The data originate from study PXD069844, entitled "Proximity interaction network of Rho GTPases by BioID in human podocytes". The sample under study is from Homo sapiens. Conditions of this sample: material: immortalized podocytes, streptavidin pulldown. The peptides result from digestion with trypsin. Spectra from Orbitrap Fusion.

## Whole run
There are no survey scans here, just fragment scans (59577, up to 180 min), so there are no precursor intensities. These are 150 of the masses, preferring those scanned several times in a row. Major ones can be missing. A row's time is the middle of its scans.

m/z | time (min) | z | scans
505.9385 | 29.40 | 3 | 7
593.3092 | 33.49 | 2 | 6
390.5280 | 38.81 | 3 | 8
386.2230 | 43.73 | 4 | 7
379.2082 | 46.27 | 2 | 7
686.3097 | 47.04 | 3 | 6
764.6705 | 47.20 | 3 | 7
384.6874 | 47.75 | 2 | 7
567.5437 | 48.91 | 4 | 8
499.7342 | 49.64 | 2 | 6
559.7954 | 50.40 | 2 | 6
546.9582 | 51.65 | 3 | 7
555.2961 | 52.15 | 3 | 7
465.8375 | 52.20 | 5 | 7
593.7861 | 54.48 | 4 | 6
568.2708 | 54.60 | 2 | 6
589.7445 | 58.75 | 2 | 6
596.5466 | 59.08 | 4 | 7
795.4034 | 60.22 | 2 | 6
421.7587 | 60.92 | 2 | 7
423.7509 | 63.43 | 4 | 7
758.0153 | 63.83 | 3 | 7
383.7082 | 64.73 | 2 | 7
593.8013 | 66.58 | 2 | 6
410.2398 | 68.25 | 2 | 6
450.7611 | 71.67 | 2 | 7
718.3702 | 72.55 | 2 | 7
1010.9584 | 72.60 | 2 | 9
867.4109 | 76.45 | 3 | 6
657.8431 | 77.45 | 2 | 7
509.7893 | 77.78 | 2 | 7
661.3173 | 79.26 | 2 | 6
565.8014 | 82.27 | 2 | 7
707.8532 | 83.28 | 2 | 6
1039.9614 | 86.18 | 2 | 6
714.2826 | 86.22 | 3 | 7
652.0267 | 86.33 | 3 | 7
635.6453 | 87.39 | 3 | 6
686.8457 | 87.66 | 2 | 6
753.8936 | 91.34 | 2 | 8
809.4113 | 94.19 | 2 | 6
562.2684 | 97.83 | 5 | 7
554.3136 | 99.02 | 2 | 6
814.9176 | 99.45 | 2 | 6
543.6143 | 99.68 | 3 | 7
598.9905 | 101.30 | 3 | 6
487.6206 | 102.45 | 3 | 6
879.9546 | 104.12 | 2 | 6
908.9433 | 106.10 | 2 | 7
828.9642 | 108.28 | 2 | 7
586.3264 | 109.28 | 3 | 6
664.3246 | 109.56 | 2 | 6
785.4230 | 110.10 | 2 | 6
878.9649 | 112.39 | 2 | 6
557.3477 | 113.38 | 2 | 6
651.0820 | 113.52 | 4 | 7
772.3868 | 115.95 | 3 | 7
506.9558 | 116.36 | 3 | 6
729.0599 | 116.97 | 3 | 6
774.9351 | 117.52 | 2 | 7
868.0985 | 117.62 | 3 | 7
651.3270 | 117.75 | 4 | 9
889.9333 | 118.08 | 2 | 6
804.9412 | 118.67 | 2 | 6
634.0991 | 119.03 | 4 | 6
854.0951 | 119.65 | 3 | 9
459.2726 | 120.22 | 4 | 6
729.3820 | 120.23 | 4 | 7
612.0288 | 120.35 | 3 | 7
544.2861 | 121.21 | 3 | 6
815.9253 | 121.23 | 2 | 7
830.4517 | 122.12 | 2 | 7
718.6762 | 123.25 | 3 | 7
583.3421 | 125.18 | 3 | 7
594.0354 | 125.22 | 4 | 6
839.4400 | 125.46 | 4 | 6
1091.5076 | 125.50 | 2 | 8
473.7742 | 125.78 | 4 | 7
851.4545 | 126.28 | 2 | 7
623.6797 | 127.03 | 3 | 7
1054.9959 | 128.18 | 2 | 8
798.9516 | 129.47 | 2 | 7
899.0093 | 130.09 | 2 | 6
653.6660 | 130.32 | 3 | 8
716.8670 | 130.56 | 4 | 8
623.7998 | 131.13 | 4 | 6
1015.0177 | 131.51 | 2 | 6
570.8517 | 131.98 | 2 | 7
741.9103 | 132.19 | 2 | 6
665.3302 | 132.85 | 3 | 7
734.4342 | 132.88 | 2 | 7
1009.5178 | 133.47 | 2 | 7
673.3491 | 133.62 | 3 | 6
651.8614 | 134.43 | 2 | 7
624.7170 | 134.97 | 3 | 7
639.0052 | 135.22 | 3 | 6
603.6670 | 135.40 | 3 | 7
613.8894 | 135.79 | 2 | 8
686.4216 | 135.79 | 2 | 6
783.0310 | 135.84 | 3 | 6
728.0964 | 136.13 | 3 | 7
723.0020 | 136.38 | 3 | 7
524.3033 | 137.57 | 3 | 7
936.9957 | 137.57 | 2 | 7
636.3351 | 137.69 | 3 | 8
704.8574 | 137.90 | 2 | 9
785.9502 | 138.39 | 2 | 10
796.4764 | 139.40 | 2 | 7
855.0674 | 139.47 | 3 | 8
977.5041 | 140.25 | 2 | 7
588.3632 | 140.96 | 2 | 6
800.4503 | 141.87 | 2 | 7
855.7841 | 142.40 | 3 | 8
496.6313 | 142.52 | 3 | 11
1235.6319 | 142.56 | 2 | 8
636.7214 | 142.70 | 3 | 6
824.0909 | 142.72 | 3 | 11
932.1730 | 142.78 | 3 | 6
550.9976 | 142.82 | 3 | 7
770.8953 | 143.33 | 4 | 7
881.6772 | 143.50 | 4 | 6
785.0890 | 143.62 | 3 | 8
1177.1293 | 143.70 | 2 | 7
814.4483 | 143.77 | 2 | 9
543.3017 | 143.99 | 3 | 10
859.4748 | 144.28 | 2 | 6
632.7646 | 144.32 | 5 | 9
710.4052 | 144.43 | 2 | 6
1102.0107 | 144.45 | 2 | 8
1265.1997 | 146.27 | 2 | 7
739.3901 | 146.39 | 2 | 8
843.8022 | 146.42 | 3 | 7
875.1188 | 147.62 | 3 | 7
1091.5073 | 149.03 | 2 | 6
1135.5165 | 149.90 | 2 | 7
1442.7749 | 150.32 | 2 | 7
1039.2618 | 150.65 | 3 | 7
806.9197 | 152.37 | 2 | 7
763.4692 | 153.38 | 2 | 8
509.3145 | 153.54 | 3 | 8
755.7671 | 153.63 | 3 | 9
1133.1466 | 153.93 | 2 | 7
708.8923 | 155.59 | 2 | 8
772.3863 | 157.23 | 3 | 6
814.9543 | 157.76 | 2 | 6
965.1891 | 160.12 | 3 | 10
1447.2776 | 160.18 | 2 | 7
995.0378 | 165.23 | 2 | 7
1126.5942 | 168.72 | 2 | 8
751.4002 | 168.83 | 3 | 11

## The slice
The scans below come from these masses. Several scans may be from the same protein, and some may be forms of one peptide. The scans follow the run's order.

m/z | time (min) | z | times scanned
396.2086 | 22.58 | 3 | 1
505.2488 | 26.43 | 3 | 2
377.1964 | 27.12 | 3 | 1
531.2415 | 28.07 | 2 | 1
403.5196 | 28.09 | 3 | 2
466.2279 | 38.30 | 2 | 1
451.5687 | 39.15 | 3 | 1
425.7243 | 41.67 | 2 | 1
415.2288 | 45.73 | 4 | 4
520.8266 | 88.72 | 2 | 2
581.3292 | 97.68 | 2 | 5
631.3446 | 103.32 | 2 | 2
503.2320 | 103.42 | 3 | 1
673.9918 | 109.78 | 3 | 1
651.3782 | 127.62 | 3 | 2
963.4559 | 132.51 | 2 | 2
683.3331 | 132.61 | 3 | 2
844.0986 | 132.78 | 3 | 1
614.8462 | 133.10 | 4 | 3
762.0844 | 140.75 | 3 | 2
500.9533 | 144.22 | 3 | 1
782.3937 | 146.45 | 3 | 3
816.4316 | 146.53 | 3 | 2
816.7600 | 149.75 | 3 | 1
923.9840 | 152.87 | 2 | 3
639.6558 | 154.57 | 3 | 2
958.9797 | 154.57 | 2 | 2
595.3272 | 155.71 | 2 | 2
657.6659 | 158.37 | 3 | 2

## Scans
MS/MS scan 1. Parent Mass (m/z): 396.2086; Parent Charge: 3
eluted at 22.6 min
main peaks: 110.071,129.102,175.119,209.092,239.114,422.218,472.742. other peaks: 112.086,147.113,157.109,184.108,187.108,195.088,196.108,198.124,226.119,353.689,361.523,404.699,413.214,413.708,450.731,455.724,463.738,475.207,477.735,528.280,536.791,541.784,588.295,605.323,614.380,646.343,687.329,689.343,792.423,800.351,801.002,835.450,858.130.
Fragment ions:
immonium H: 110.071
immonium R-NH3: 112.086
y(1)-H2O: 157.109
y(1): 175.119
b(2)-NH3: 226.119
internal TH: 239.114
y(5)^2+: 353.689
y(6)-H2O^2+: 413.214
y(6)-NH3^2+: 413.708
y(6)^2+: 422.218
y(7)-H2O^2+: 463.738
y(7)^2+: 472.742
y(3)-NH3: 475.207
y(8)-NH3^2+: 528.280
y(8)^2+: 536.791
y(4)-NH3: 588.295
y(4): 605.323
y(5)-NH3: 689.343
Proposed sequence: NKTHTLC[Carboxymethyl]RR
Chance of being right: 0.99
From: Large ribosomal subunit protein eL37 (RPL37, P61927)

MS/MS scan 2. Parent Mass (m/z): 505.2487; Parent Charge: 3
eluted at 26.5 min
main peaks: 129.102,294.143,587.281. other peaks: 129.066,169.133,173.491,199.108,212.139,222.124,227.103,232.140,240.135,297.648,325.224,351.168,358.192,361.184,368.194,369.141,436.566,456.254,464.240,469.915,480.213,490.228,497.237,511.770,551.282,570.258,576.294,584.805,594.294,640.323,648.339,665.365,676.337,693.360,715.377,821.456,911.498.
Fragment ions: -
Proposed sequence: none found

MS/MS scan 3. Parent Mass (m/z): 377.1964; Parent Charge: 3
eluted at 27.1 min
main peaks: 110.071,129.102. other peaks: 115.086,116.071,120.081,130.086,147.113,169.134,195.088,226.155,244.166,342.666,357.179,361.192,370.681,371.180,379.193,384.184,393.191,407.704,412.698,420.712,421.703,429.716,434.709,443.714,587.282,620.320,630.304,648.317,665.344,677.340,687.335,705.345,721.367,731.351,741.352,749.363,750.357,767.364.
Fragment ions:
immonium H: 110.071
immonium F: 120.081
y(1)-H2O: 129.102
y(1)-NH3: 130.086
y(1): 147.113
b(2): 195.088
y(2)-H2O: 226.155
y(2): 244.166
b(6)^2+: 342.666
internal GTTP: 357.179
b(7)-H2O^2+: 384.184
b(7)^2+: 393.191
b(8)-H2O^2+: 434.709
b(8)^2+: 443.714
b(7)-H2O: 767.364
Proposed sequence: HGFREGTTPK
Chance of being right: 0.99
From: Large ribosomal subunit protein eL37 (RPL37, P61927)

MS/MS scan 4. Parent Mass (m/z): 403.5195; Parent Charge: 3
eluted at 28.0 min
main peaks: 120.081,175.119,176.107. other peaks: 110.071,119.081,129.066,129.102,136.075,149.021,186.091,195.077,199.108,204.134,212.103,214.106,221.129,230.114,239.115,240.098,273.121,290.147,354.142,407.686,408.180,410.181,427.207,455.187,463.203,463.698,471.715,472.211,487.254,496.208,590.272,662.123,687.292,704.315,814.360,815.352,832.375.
Fragment ions:
immonium H: 110.071
immonium F: 120.081
immonium Y: 136.075
y(1): 175.119
internal TQ-H2O: 212.103
y(3)^2+: 214.106
a(2): 221.129
internal TQ: 230.114
y(2)-NH3: 273.121
y(2): 290.147
y(6)-H2O^2+: 407.686
y(6)-NH3^2+: 408.180
y(3)-NH3: 410.181
y(3): 427.207
y(7)-H2O^2+: 471.715
y(7)-NH3^2+: 472.211
y(4): 590.272
y(5)-NH3: 687.292
y(5): 704.315
y(6)-H2O: 814.360
y(6)-NH3: 815.352
y(6): 832.375
Proposed sequence: FTQQNYHDR
Chance of being right: 0.99
From: GTP-binding protein 4 (GTPBP4, Q9BZE4)

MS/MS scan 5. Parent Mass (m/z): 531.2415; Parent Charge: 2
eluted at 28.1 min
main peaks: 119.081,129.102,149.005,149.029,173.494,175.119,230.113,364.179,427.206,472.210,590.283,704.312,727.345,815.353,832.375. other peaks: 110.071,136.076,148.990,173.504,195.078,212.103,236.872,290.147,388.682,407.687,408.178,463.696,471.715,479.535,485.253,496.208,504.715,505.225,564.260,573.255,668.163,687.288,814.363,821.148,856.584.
Relative to scan 4, this peptide measures about 147.07 Da lighter. Recurring here: scan 4's y(1), y(2), y(3), y(5) and y(6).
Fragment ions:
immonium H: 110.071
immonium Y: 136.076
y(1): 175.119
b(2)-H2O: 212.103
b(2): 230.113
y(2): 290.147
y(6)-H2O^2+: 407.687
y(6)-NH3^2+: 408.178
y(3): 427.206
y(7)-H2O^2+: 471.715
b(4): 472.210
y(5)-NH3: 687.288
y(5): 704.312
y(6)-H2O: 814.363
y(6)-NH3: 815.353
y(6): 832.375
Proposed sequence: TQQNYHDR
Chance of being right: 0.99
From: GTP-binding protein 4 (GTPBP4, Q9BZE4)

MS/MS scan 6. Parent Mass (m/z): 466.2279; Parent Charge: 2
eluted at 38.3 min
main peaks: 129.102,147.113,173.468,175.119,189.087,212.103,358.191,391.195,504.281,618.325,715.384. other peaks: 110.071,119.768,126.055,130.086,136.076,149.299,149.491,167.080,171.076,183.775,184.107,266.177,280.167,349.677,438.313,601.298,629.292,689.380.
Fragment ions:
y(1): 175.119
internal PN-CO: 184.107
a(2): 189.087
internal PN: 212.103
y(6)-NH3^2+: 349.677
y(6)^2+: 358.191
y(3): 391.195
y(4): 504.281
y(5)-NH3: 601.298
y(5): 618.325
y(6): 715.384
Proposed sequence: ESPNITDR
Chance of being right: 0.95
From: Isoleucine--tRNA ligase, cytoplasmic (IARS1, P41252)

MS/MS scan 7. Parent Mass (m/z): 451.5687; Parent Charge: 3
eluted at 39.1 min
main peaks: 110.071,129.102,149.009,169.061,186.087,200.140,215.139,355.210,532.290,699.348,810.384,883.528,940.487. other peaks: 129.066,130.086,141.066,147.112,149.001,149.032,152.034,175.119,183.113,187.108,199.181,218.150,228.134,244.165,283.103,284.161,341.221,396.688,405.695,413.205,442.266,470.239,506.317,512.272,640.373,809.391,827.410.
Fragment ions:
immonium H: 110.071
y(1)-H2O: 129.102
y(1)-NH3: 130.086
y(1): 147.112
b(2)-NH3: 169.061
b(2): 186.087
y(2)-H2O: 200.140
y(2): 218.150
b(3)-NH3: 283.103
internal NLL: 341.221
y(3): 355.210
y(7)-NH3^2+: 405.695
y(4): 470.239
y(6): 699.348
y(7)-H2O: 809.391
y(7)-NH3: 810.384
y(7): 827.410
y(8): 940.487
Proposed sequence: GQNLLQTQDHAK
Chance of being right: 0.99
From: Proliferation marker protein Ki-67 (MKI67, P46013)

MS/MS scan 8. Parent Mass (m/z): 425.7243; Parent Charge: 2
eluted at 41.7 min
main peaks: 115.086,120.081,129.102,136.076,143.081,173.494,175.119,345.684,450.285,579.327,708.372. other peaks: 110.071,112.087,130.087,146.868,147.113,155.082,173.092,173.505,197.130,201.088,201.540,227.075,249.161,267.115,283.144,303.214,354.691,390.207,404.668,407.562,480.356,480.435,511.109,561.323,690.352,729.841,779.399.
Fragment ions:
immonium R-NH3: 112.087
a(2): 115.086
immonium F: 120.081
b(2): 143.081
internal AE-CO: 173.092
y(1): 175.119
internal AE: 201.088
y(5)-H2O^2+: 345.684
y(5)^2+: 354.691
y(6)^2+: 390.207
y(3): 450.285
y(4)-H2O: 561.323
y(4): 579.327
y(5)-H2O: 690.352
y(5): 708.372
y(6): 779.399
Proposed sequence: AAEEKFR
Chance of being right: 0.95
From: Sterile alpha motif domain-containing protein 9 (SAMD9, Q5K651)

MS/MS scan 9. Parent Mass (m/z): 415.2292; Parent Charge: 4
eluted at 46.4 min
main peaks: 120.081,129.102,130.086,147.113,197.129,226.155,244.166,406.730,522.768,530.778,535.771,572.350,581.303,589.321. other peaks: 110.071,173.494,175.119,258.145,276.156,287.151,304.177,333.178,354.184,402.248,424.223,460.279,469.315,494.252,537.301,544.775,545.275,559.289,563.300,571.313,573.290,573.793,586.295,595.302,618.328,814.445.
Fragment ions:
immonium H: 110.071
immonium F: 120.081
y(1)-H2O: 129.102
y(1)-NH3: 130.086
y(1): 147.113
y(2)-H2O: 226.155
y(2): 244.166
b(2)-NH3: 287.151
b(2): 304.177
y(4): 469.315
b(8)^2+: 494.252
b(9)-H2O^2+: 535.771
b(9)^2+: 544.775
b(9)^2+ 13C: 545.275
b(10)-H2O^2+: 586.295
b(10)^2+: 595.302
Proposed sequence: FRHGFREGTTPKPK
Chance of being right: 0.90
From: Large ribosomal subunit protein eL37 (RPL37, P61927)

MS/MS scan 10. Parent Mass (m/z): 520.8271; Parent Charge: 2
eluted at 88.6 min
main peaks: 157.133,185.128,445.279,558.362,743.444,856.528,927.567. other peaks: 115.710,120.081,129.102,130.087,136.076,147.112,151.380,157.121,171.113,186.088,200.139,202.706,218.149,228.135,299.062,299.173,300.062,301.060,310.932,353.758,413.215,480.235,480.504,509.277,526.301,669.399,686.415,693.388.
Fragment ions:
y(1)-H2O: 129.102
y(1)-NH3: 130.087
y(1): 147.112
a(2): 157.133
internal LG: 171.113
b(2): 185.128
internal GQ: 186.088
y(2)-H2O: 200.139
y(2): 218.149
internal IN: 228.135
internal LGQ: 299.173
internal GQIN: 413.215
y(4): 445.279
y(5): 558.362
y(6)-NH3: 669.399
y(6): 686.415
b(7)-NH3: 693.388
y(7): 743.444
y(8): 856.528
y(9): 927.567
Proposed sequence: LALGQINIAK
Chance of being right: 0.99
From: GTP-binding protein 4 (GTPBP4, Q9BZE4)

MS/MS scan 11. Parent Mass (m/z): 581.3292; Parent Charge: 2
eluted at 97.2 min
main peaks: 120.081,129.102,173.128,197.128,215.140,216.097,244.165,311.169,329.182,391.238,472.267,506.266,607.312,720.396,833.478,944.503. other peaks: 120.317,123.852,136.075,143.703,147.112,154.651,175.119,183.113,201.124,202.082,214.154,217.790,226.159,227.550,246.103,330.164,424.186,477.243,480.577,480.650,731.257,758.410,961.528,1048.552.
Fragment ions:
immonium F: 120.081
y(1)-H2O: 129.102
y(1): 147.112
a(2): 173.128
b(2)-H2O: 183.113
internal LT-H2O: 197.128
b(2): 201.124
internal LT: 215.140
internal SQ: 216.097
y(2): 244.165
b(3)-H2O: 311.169
b(3): 329.182
internal LTD: 330.164
y(3): 391.238
y(8)-H2O^2+: 472.267
y(4): 506.266
y(5): 607.312
y(6): 720.396
y(7): 833.478
y(8)-NH3: 944.503
y(8): 961.528
y(9): 1048.552
Proposed sequence: LSQILTDFPK
Chance of being right: 0.99
From: GTP-binding protein 4 (GTPBP4, Q9BZE4)

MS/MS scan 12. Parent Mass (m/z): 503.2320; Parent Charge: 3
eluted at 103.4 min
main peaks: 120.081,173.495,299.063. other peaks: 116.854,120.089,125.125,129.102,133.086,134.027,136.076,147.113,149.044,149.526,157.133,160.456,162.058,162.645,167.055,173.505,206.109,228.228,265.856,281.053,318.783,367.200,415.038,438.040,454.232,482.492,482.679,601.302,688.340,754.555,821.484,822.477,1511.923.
Fragment ions:
immonium F: 120.081
y(1)-H2O: 129.102
immonium Y: 136.076
y(1): 147.113
a(1): 162.058
y(3): 367.200
y(4): 454.232
y(5): 601.302
y(6): 688.340
Proposed sequence: [Acetyl]-M[Oxidation]KVELC[Carboxymethyl]SFSGYK
Chance of being right: 0.90
From: Large ribosomal subunit protein eL24 (RPL24, P83731)

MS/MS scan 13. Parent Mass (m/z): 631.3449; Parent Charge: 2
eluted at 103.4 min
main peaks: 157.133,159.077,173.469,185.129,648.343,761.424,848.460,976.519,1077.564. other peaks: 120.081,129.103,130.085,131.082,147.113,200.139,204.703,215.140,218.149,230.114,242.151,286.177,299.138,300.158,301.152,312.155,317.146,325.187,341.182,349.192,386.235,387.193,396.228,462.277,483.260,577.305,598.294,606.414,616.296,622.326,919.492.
Fragment ions:
y(1)-H2O: 129.103
y(1)-NH3: 130.085
internal TG-CO: 131.082
y(1): 147.113
a(2): 157.133
internal TG: 159.077
b(2): 185.129
y(2)-H2O: 200.139
internal IT: 215.140
y(2): 218.149
internal TGA: 230.114
b(3): 286.177
internal LAD: 300.158
internal TGAS: 317.146
b(4)-H2O: 325.187
y(3): 349.192
b(5)-H2O: 396.228
y(4): 462.277
b(6)-H2O: 483.260
y(5): 577.305
y(6): 648.343
y(7): 761.424
y(8): 848.460
y(9): 919.492
y(10): 976.519
y(11): 1077.564
Proposed sequence: AITGASLADIMAK
Chance of being right: 0.99
From: Large ribosomal subunit protein eL24 (RPL24, P83731)

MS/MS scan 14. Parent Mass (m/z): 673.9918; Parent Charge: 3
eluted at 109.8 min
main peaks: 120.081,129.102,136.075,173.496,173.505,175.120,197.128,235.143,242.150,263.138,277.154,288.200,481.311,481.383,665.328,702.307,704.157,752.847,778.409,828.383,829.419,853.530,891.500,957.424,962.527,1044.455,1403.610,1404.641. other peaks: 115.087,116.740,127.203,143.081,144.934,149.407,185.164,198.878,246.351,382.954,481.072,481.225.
Fragment ions:
a(2): 115.087
immonium Y: 136.075
b(2): 143.081
y(1): 175.120
b(3): 242.150
y(2): 288.200
y(12)^2+: 702.307
y(7): 828.383
y(8): 957.424
y(9): 1044.455
y(12): 1403.610
Proposed sequence: AAVLYVMDLSEQC[Carboxymethyl]GHGLR
Chance of being right: 0.90
From: GTP-binding protein 4 (GTPBP4, Q9BZE4)

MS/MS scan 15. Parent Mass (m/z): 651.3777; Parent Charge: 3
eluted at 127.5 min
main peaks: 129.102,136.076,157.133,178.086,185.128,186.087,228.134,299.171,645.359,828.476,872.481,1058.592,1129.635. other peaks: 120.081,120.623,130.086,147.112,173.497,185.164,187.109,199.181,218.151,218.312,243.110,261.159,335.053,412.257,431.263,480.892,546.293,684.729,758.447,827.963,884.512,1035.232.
Relative to scan 10, the neutral mass is about 911.47 Da heavier. Recurring here: scan 10's b(2), y(1) and y(2).
Fragment ions:
y(1)-H2O: 129.102
y(1)-NH3: 130.086
y(1): 147.112
a(2): 157.133
b(2): 185.128
internal GQ: 186.087
y(2): 218.151
internal IN: 228.134
internal LGQ: 299.171
internal LGQI: 412.257
y(4): 431.263
y(5): 546.293
y(6): 645.359
y(7): 758.447
y(15)^2+: 827.963
y(8): 872.481
y(16)^2+: 884.512
y(9): 1058.592
y(10): 1129.635
Proposed sequence: LALGQINIAK[Carboxymethyl]NLVDNVAK
Chance of being right: 0.75
From: GTP-binding protein 4 (GTPBP4, Q9BZE4), if the peptide is right

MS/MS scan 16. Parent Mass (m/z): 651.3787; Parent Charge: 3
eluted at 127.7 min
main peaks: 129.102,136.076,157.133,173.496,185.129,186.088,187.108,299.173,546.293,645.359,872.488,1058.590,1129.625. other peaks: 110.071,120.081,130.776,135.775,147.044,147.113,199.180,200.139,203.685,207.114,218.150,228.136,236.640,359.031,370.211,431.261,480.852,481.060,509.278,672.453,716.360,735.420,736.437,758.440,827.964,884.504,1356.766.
Against scan 10, this peptide measures about 911.47 Da heavier. Shared peaks include that scan's b(2), y(1) and y(2). Shifted by that mass: scan 10's y(4) to 1356.766 (y(12) here).
Fragment ions:
y(1)-H2O: 129.102
y(1): 147.113
a(2): 157.133
b(2): 185.129
internal GQ: 186.088
y(2)-H2O: 200.139
y(2): 218.150
internal IN: 228.136
internal LGQ: 299.173
internal ALGQ: 370.211
y(4): 431.261
y(5): 546.293
y(6): 645.359
y(13)^2+: 735.420
y(7): 758.440
y(15)^2+: 827.964
y(8): 872.488
y(16)^2+: 884.504
y(9): 1058.590
y(10): 1129.625
y(12): 1356.766
Proposed sequence: LALGQINIAK[Carboxymethyl]NLVDNVAK
Chance of being right: 0.75
From: GTP-binding protein 4 (GTPBP4, Q9BZE4), if the peptide is right

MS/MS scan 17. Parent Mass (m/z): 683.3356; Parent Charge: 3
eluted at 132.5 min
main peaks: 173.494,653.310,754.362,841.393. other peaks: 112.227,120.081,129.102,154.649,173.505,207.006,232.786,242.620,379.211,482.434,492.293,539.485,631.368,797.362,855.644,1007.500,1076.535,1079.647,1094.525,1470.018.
Fragment ions:
immonium F: 120.081
y(3): 379.211
y(4): 492.293
y(5): 653.310
y(6): 754.362
b(8): 797.362
y(7): 841.393
b(10): 1007.500
b(11)-H2O: 1076.535
b(11): 1094.525
Proposed sequence: SGVDGPHFPLSLSTC[Carboxymethyl]LFGR
Chance of being right: 0.90
From: Proliferation marker protein Ki-67 (MKI67, P46013)

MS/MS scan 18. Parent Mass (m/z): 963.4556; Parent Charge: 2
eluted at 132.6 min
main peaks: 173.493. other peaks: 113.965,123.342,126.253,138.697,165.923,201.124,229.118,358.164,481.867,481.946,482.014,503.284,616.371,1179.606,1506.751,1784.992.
Fragment ions:
a(2): 201.124
b(2): 229.118
b(3): 358.164
y(4): 503.284
y(5): 616.371
y(10): 1179.606
Proposed sequence: DLELEM[Oxidation]GDDYILDLQK
Chance of being right: 0.90
From: GTP-binding protein 4 (GTPBP4, Q9BZE4)

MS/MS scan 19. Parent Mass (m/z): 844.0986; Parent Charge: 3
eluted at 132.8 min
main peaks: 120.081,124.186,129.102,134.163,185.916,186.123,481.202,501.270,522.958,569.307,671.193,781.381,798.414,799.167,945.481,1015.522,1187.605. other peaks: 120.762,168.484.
Fragment ions:
immonium F: 120.081
y(1)-H2O: 129.102
b(2): 186.123
b(5): 501.270
y(5): 569.307
y(7)-NH3: 781.381
y(7): 798.414
y(8): 945.481
y(18)^2+: 1015.522
y(10): 1187.605
Proposed sequence: GKSEVPEDLAGFIELFQTPSHTK
Chance of being right: 0.90
From: Proliferation marker protein Ki-67 (MKI67, P46013)

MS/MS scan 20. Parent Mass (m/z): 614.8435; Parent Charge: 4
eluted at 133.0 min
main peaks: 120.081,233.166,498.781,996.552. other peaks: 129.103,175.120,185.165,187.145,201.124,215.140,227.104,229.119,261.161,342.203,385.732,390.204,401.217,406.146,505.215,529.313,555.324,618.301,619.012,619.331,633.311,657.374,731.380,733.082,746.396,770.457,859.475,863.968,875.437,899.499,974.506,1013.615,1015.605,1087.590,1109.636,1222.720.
Fragment ions:
immonium F: 120.081
y(1): 175.120
internal EV-CO: 201.124
internal PE: 227.104
internal EV: 229.119
a(2): 233.166
b(2): 261.161
internal LEV: 342.203
y(6)^2+: 385.732
b(3): 390.204
y(3): 401.217
internal PFC[Carboxymethyl]: 406.146
y(8)^2+: 498.781
internal PFC[Carboxymethyl]V: 505.215
y(4): 529.313
y(9)^2+: 555.324
internal PFC[Carboxymethyl]VI: 618.301
y(15)^3+: 619.012
y(5): 657.374
internal PFC[Carboxymethyl]VIL: 731.380
y(6): 770.457
y(14)^2+: 863.968
y(7): 899.499
y(8): 996.552
y(9): 1109.636
y(10): 1222.720
Proposed sequence: FLEVIKPFC[Carboxymethyl]VILPEIQKPER
Chance of being right: 0.99
From: Protein transport protein Sec61 subunit alpha isoform 1 (SEC61A1, P61619)

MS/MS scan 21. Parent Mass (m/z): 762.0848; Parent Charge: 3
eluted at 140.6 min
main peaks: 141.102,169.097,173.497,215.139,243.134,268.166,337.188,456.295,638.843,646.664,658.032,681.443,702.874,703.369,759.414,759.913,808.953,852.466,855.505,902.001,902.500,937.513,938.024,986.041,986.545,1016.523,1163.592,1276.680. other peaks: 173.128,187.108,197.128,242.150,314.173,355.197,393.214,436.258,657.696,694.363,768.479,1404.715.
Fragment ions:
internal AP-CO: 141.102
internal AP: 169.097
internal VS: 187.108
a(2): 215.139
internal LQ: 242.150
b(2): 243.134
internal PAV: 268.166
b(3): 314.173
internal PAVS: 355.197
b(4)-H2O: 393.214
y(4): 456.295
y(11)^2+: 638.843
y(18)^3+: 657.696
y(18)^3+ 13C: 658.032
y(6): 681.443
y(12)-NH3^2+: 694.363
y(12)^2+: 702.874
y(13)^2+: 759.414
y(13)^2+ 13C: 759.913
y(7): 768.479
y(14)^2+: 808.953
y(15)^2+: 852.466
y(8): 855.505
y(16)^2+: 902.001
y(16)^2+ 13C: 902.500
y(17)^2+: 937.513
y(18)^2+: 986.041
y(18)^2+ 13C: 986.545
y(9): 1016.523
y(10): 1163.592
y(11): 1276.680
y(12): 1404.715
Proposed sequence: ELAPAVSVLQLFC[Carboxymethyl]SSPKPALR
Chance of being right: 0.99
From: Coatomer subunit gamma-2 (COPG2, Q9UBF2)

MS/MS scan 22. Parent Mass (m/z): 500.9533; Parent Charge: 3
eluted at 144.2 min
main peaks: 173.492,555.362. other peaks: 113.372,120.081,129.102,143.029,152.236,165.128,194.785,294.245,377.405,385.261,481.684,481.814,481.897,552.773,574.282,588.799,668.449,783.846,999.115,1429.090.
Fragment ions:
y(3): 385.261
y(5): 555.362
y(6): 668.449
Proposed sequence: VSTALSC[Carboxymethyl]LLGLPLR
Chance of being right: 0.60
From: RNA 3'-terminal phosphate cyclase (RTCA, O00442), if the peptide is right

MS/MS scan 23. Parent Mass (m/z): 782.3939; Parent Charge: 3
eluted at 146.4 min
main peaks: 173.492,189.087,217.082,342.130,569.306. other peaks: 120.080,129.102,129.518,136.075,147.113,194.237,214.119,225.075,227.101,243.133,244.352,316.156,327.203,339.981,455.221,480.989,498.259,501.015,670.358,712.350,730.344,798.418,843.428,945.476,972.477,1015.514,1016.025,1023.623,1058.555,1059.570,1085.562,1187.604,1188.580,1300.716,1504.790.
Relative to scan 19, this peptide measures about 185.11 Da lighter. Shared peaks include that scan's y(5), y(7), y(8), y(10) and y(18)^2+. Shifted by that mass: that scan's b(5) to 316.156 (b(3) here).
Fragment ions:
immonium F: 120.080
y(1)-H2O: 129.102
y(1): 147.113
a(2): 189.087
b(2): 217.082
internal PE: 227.101
internal IE: 243.133
b(3): 316.156
internal PED: 342.130
y(4)-NH3: 455.221
y(5): 569.306
y(6): 670.358
y(7): 798.418
y(8): 945.476
y(18)^2+: 1015.514
y(18)^2+ 13C: 1016.025
y(9): 1058.555
y(10): 1187.604
y(11): 1300.716
y(13): 1504.790
Proposed sequence: SEVPEDLAGFIELFQTPSHTK
Chance of being right: 0.99
From: Proliferation marker protein Ki-67 (MKI67, P46013)

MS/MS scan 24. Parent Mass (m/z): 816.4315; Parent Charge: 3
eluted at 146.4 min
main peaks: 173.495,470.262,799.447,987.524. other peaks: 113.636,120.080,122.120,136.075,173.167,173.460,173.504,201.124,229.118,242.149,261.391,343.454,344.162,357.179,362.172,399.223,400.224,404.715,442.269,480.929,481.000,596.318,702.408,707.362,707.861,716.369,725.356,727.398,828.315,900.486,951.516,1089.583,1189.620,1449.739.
Fragment ions:
immonium Y: 136.075
a(2): 201.124
b(2): 229.118
internal LGA: 242.149
internal PYT-H2O: 344.162
internal PYT: 362.172
b(4): 399.223
y(7)^2+: 400.224
a(5): 442.269
b(5): 470.262
y(13)-H2O^2+: 716.369
b(8): 727.398
y(7): 799.447
y(8): 900.486
y(9): 987.524
y(11): 1189.620
y(13): 1449.739
Proposed sequence: DLLGAISGIASPYTTSTPNINSVR
Chance of being right: 0.90
From: Dedicator of cytokinesis protein 9 (DOCK9, Q9BZ29)

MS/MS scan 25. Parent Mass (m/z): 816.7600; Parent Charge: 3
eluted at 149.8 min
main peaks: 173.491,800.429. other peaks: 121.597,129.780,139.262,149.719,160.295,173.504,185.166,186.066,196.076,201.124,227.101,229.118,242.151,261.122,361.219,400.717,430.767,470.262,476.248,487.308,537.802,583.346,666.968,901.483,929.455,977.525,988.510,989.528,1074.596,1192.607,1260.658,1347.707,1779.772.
Relative to scan 24, the neutral mass is about 0.99 Da heavier. The peaks in common include that scan's b(2) and b(5). Shifted by that mass, divided by the ion's charge: that scan's y(7) to 800.429, y(7)^2+ to 400.717, y(8) to 901.483, y(9) to 988.510.
Fragment ions:
a(2): 201.124
b(2): 229.118
internal LGA: 242.151
y(3): 361.219
y(7)^2+: 400.717
b(5): 470.262
y(4): 476.248
b(6): 583.346
y(7): 800.429
y(8): 901.483
y(9): 988.510
Proposed sequence: DLLGAISGIASPYTTSTPNIN[Deamidated]SVR
Chance of being right: 0.90
From: Dedicator of cytokinesis protein 9 (DOCK9, Q9BZ29)

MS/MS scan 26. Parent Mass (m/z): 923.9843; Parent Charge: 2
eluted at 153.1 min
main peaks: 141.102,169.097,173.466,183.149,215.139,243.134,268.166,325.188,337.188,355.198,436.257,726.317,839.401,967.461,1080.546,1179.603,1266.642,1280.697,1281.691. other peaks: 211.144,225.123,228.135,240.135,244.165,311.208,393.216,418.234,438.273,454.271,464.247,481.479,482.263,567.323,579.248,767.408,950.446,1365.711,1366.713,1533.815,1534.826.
Relative to scan 21, this peptide measures about 437.28 Da lighter. Recurring here: scan 21's b(2). Shifted by that mass: scan 21's y(6) to 244.165 (y(2) here), y(8) to 418.234 (y(4) here), y(9) to 579.248 (y(5) here), y(10) to 726.317 (y(6) here), y(11) to 839.401 (y(7) here).
Fragment ions:
internal AP-CO: 141.102
internal AP: 169.097
a(2): 215.139
b(2)-H2O: 225.123
internal APA: 240.135
b(2): 243.134
y(2): 244.165
internal PAV: 268.166
internal PAVS: 355.198
b(4)-H2O: 393.216
y(4): 418.234
a(5): 454.271
b(5)-H2O: 464.247
b(5): 482.263
y(5): 579.248
y(6): 726.317
y(14)^2+: 767.408
y(7): 839.401
y(8)-NH3: 950.446
y(8): 967.461
y(9): 1080.546
y(10): 1179.603
y(11): 1266.642
y(12): 1365.711
y(12) 13C: 1366.713
y(14): 1533.815
y(14) 13C: 1534.826
Proposed sequence: ELAPAVSVLQLFC[Carboxymethyl]SSPK
Chance of being right: 0.99
From: Coatomer subunit gamma-2 (COPG2, Q9UBF2) (or a close relative)

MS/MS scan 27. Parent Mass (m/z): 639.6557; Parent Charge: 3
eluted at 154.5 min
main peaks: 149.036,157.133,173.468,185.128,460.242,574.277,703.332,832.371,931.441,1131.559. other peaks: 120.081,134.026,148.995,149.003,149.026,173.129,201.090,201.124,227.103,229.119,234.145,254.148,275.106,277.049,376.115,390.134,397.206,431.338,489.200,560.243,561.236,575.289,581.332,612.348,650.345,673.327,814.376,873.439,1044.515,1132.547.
Fragment ions:
a(2): 157.133
internal IS-CO: 173.129
b(2): 185.128
internal IS: 201.124
internal PE: 227.103
internal VE: 229.119
y(2): 234.145
internal C[Carboxymethyl]I: 275.106
internal DC[Carboxymethyl]: 277.049
internal DC[Carboxymethyl]I: 390.134
y(4): 460.242
internal IVDC[Carboxymethyl]: 489.200
b(5): 560.243
y(5): 574.277
b(6): 673.327
y(6): 703.332
y(7): 832.371
b(8): 873.439
y(8): 931.441
y(9): 1044.515
y(10): 1131.559
Proposed sequence: AIVDC[Carboxymethyl]IISIVEENPESK
Chance of being right: 0.99
From: Coatomer subunit gamma-2 (COPG2, Q9UBF2)

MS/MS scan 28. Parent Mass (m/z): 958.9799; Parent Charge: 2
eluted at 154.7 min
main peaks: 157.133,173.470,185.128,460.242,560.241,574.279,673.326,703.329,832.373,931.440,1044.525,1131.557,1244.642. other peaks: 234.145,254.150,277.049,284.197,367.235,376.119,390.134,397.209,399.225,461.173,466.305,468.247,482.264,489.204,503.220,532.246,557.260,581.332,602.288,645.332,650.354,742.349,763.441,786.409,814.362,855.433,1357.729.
Same neutral mass as scan 27, in a different charge state and at about the same time. Recurring here: that scan's b(6), y(2), y(4), y(6), y(7), y(8), y(9) and y(10).
Fragment ions:
a(2): 157.133
b(2): 185.128
y(2): 234.145
internal DC[Carboxymethyl]: 277.049
b(3): 284.197
internal VDC[Carboxymethyl]: 376.119
internal DC[Carboxymethyl]I: 390.134
b(4): 399.225
y(4): 460.242
internal IVDC[Carboxymethyl]: 489.204
internal DC[Carboxymethyl]II: 503.220
a(5): 532.246
y(5)-NH3: 557.260
b(5): 560.241
a(6): 645.332
b(6): 673.326
y(6): 703.329
b(7): 786.409
y(7)-H2O: 814.362
y(7): 832.373
b(8)-H2O: 855.433
y(8): 931.440
y(9): 1044.525
y(10): 1131.557
y(11): 1244.642
y(12): 1357.729
Proposed sequence: AIVDC[Carboxymethyl]IISIVEENPESK
Chance of being right: 0.99
From: Coatomer subunit gamma-2 (COPG2, Q9UBF2)

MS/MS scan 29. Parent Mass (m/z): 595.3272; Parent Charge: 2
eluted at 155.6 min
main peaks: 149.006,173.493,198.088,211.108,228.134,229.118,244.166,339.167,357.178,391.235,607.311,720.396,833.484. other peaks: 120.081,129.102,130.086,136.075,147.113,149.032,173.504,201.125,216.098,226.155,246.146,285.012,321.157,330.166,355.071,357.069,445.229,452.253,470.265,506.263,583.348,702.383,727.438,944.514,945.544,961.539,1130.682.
Against scan 11, this peptide measures about 28.00 Da heavier. Shared peaks include scan 11's y(1), y(2), y(3), y(4), y(5), y(6), y(7) and y(8). Shifted by that mass: that scan's b(2) to 229.118, b(3) to 357.178.
Fragment ions:
immonium F: 120.081
y(1)-H2O: 129.102
y(1)-NH3: 130.086
y(1): 147.113
internal SQ-H2O: 198.088
a(2): 201.125
b(2)-H2O: 211.108
internal SQ: 216.098
y(2)-H2O: 226.155
b(2): 229.118
y(2): 244.166
internal LTD: 330.166
b(3)-H2O: 339.167
b(3): 357.178
y(3): 391.235
b(4)-H2O: 452.253
b(4): 470.265
y(4): 506.263
b(5): 583.348
y(5): 607.311
y(6)-H2O: 702.383
y(6): 720.396
y(7): 833.484
y(8)-NH3: 944.514
y(8): 961.539
Proposed sequence: [Formyl]-LSQILTDFPK
Chance of being right: 0.85
From: GTP-binding protein 4 (GTPBP4, Q9BZE4)

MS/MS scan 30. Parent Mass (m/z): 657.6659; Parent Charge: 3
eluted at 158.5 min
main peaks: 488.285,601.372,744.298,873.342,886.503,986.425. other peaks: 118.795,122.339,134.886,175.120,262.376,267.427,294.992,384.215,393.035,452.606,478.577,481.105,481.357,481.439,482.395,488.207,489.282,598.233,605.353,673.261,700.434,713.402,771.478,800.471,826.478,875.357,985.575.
Fragment ions:
y(1): 175.120
y(4): 488.285
b(5)-H2O: 598.233
y(5): 601.372
y(11)-H2O^2+: 605.353
b(6): 673.261
y(6): 700.434
b(7): 744.298
y(7): 771.478
b(8): 873.342
y(8): 886.503
y(9): 985.575
b(9): 986.425
Proposed sequence: [Formyl]-GHYTEGAELVDAVLDVVR
Chance of being right: 0.75
Also possible: GHYT[Formyl]EGAELVDAVLDVVR 0.05
The site of the modification is ambiguous.
From: Tubulin beta-4A chain (TUBB4A, P04350) (or a close relative), if the peptide is right

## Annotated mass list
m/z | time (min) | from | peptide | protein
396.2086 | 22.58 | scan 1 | NKTHTLC[Carboxymethyl]RR | RPL37
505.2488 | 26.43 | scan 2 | no label | -
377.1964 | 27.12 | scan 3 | HGFREGTTPK | RPL37
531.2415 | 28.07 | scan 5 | TQQNYHDR | GTPBP4
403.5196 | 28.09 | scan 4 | FTQQNYHDR | GTPBP4
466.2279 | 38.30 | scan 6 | ESPNITDR | IARS1
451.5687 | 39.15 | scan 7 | GQNLLQTQDHAK | MKI67
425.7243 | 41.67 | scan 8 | AAEEKFR | SAMD9
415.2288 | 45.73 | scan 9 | FRHGFREGTTPKPK | RPL37
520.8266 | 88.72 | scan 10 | LALGQINIAK | GTPBP4
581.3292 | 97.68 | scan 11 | LSQILTDFPK | GTPBP4
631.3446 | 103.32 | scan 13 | AITGASLADIMAK | RPL24
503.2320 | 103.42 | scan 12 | [Acetyl]-M[Oxidation]KVELC[Carboxymethyl]SFSGYK | RPL24
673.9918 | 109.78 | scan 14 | AAVLYVMDLSEQC[Carboxymethyl]GHGLR | GTPBP4
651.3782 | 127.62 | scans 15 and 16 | LALGQINIAK[Carboxymethyl]NLVDNVAK (uncertain) | GTPBP4, if the peptide is right
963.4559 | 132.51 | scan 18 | DLELEM[Oxidation]GDDYILDLQK | GTPBP4
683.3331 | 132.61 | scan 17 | SGVDGPHFPLSLSTC[Carboxymethyl]LFGR | MKI67
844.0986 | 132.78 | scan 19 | GKSEVPEDLAGFIELFQTPSHTK | MKI67
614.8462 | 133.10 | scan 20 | FLEVIKPFC[Carboxymethyl]VILPEIQKPER | SEC61A1
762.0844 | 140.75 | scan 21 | ELAPAVSVLQLFC[Carboxymethyl]SSPKPALR | COPG2
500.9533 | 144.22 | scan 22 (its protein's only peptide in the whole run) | VSTALSC[Carboxymethyl]LLGLPLR (uncertain) | RTCA, if the peptide is right (rests on one peptide)
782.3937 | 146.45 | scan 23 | SEVPEDLAGFIELFQTPSHTK | MKI67
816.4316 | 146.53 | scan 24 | DLLGAISGIASPYTTSTPNINSVR | DOCK9
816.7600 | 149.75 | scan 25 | DLLGAISGIASPYTTSTPNIN[Deamidated]SVR | DOCK9
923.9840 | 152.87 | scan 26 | ELAPAVSVLQLFC[Carboxymethyl]SSPK | COPG2 (or a close relative)
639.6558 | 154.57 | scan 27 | AIVDC[Carboxymethyl]IISIVEENPESK | COPG2
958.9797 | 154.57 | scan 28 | AIVDC[Carboxymethyl]IISIVEENPESK | COPG2
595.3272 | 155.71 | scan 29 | [Formyl]-LSQILTDFPK | GTPBP4
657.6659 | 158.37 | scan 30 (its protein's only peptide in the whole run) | [Formyl]-GHYTEGAELVDAVLDVVR (uncertain) | TUBB4A (or a close relative), if the peptide is right (rests on one peptide)

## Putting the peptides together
- Scans 1, 3 and 9: 3 peptides of Large ribosomal subunit protein eL37 (RPL37, P61927). These scans cover residues 13-21 and 74-87 of its 97 residues.
- Scans 4, 5, 10, 11, 14, 18 and 29: 6 peptides of GTP-binding protein 4 (GTPBP4, Q9BZE4). These scans cover residues 53-71, 94-103, 249-266 and 400-415 of its 634 residues. Scans 15 and 16 may belong here too.
- Scans 7, 17, 19 and 23: 4 peptides of Proliferation marker protein Ki-67 (MKI67, P46013). These scans cover residues 13-31, 982-993 and 1702-1724 of its 3256 residues.
- Scans 12 and 13: 2 peptides of Large ribosomal subunit protein eL24 (RPL24, P83731). These scans cover residues 1-12 and 81-93 of its 157 residues.
- Scans 21, 26, 27 and 28: 3 peptides of Coatomer subunit gamma-2 (COPG2, Q9UBF2). These scans cover residues 284-304 and 416-432 of its 871 residues. 1 of the peptides could also come from a close relative.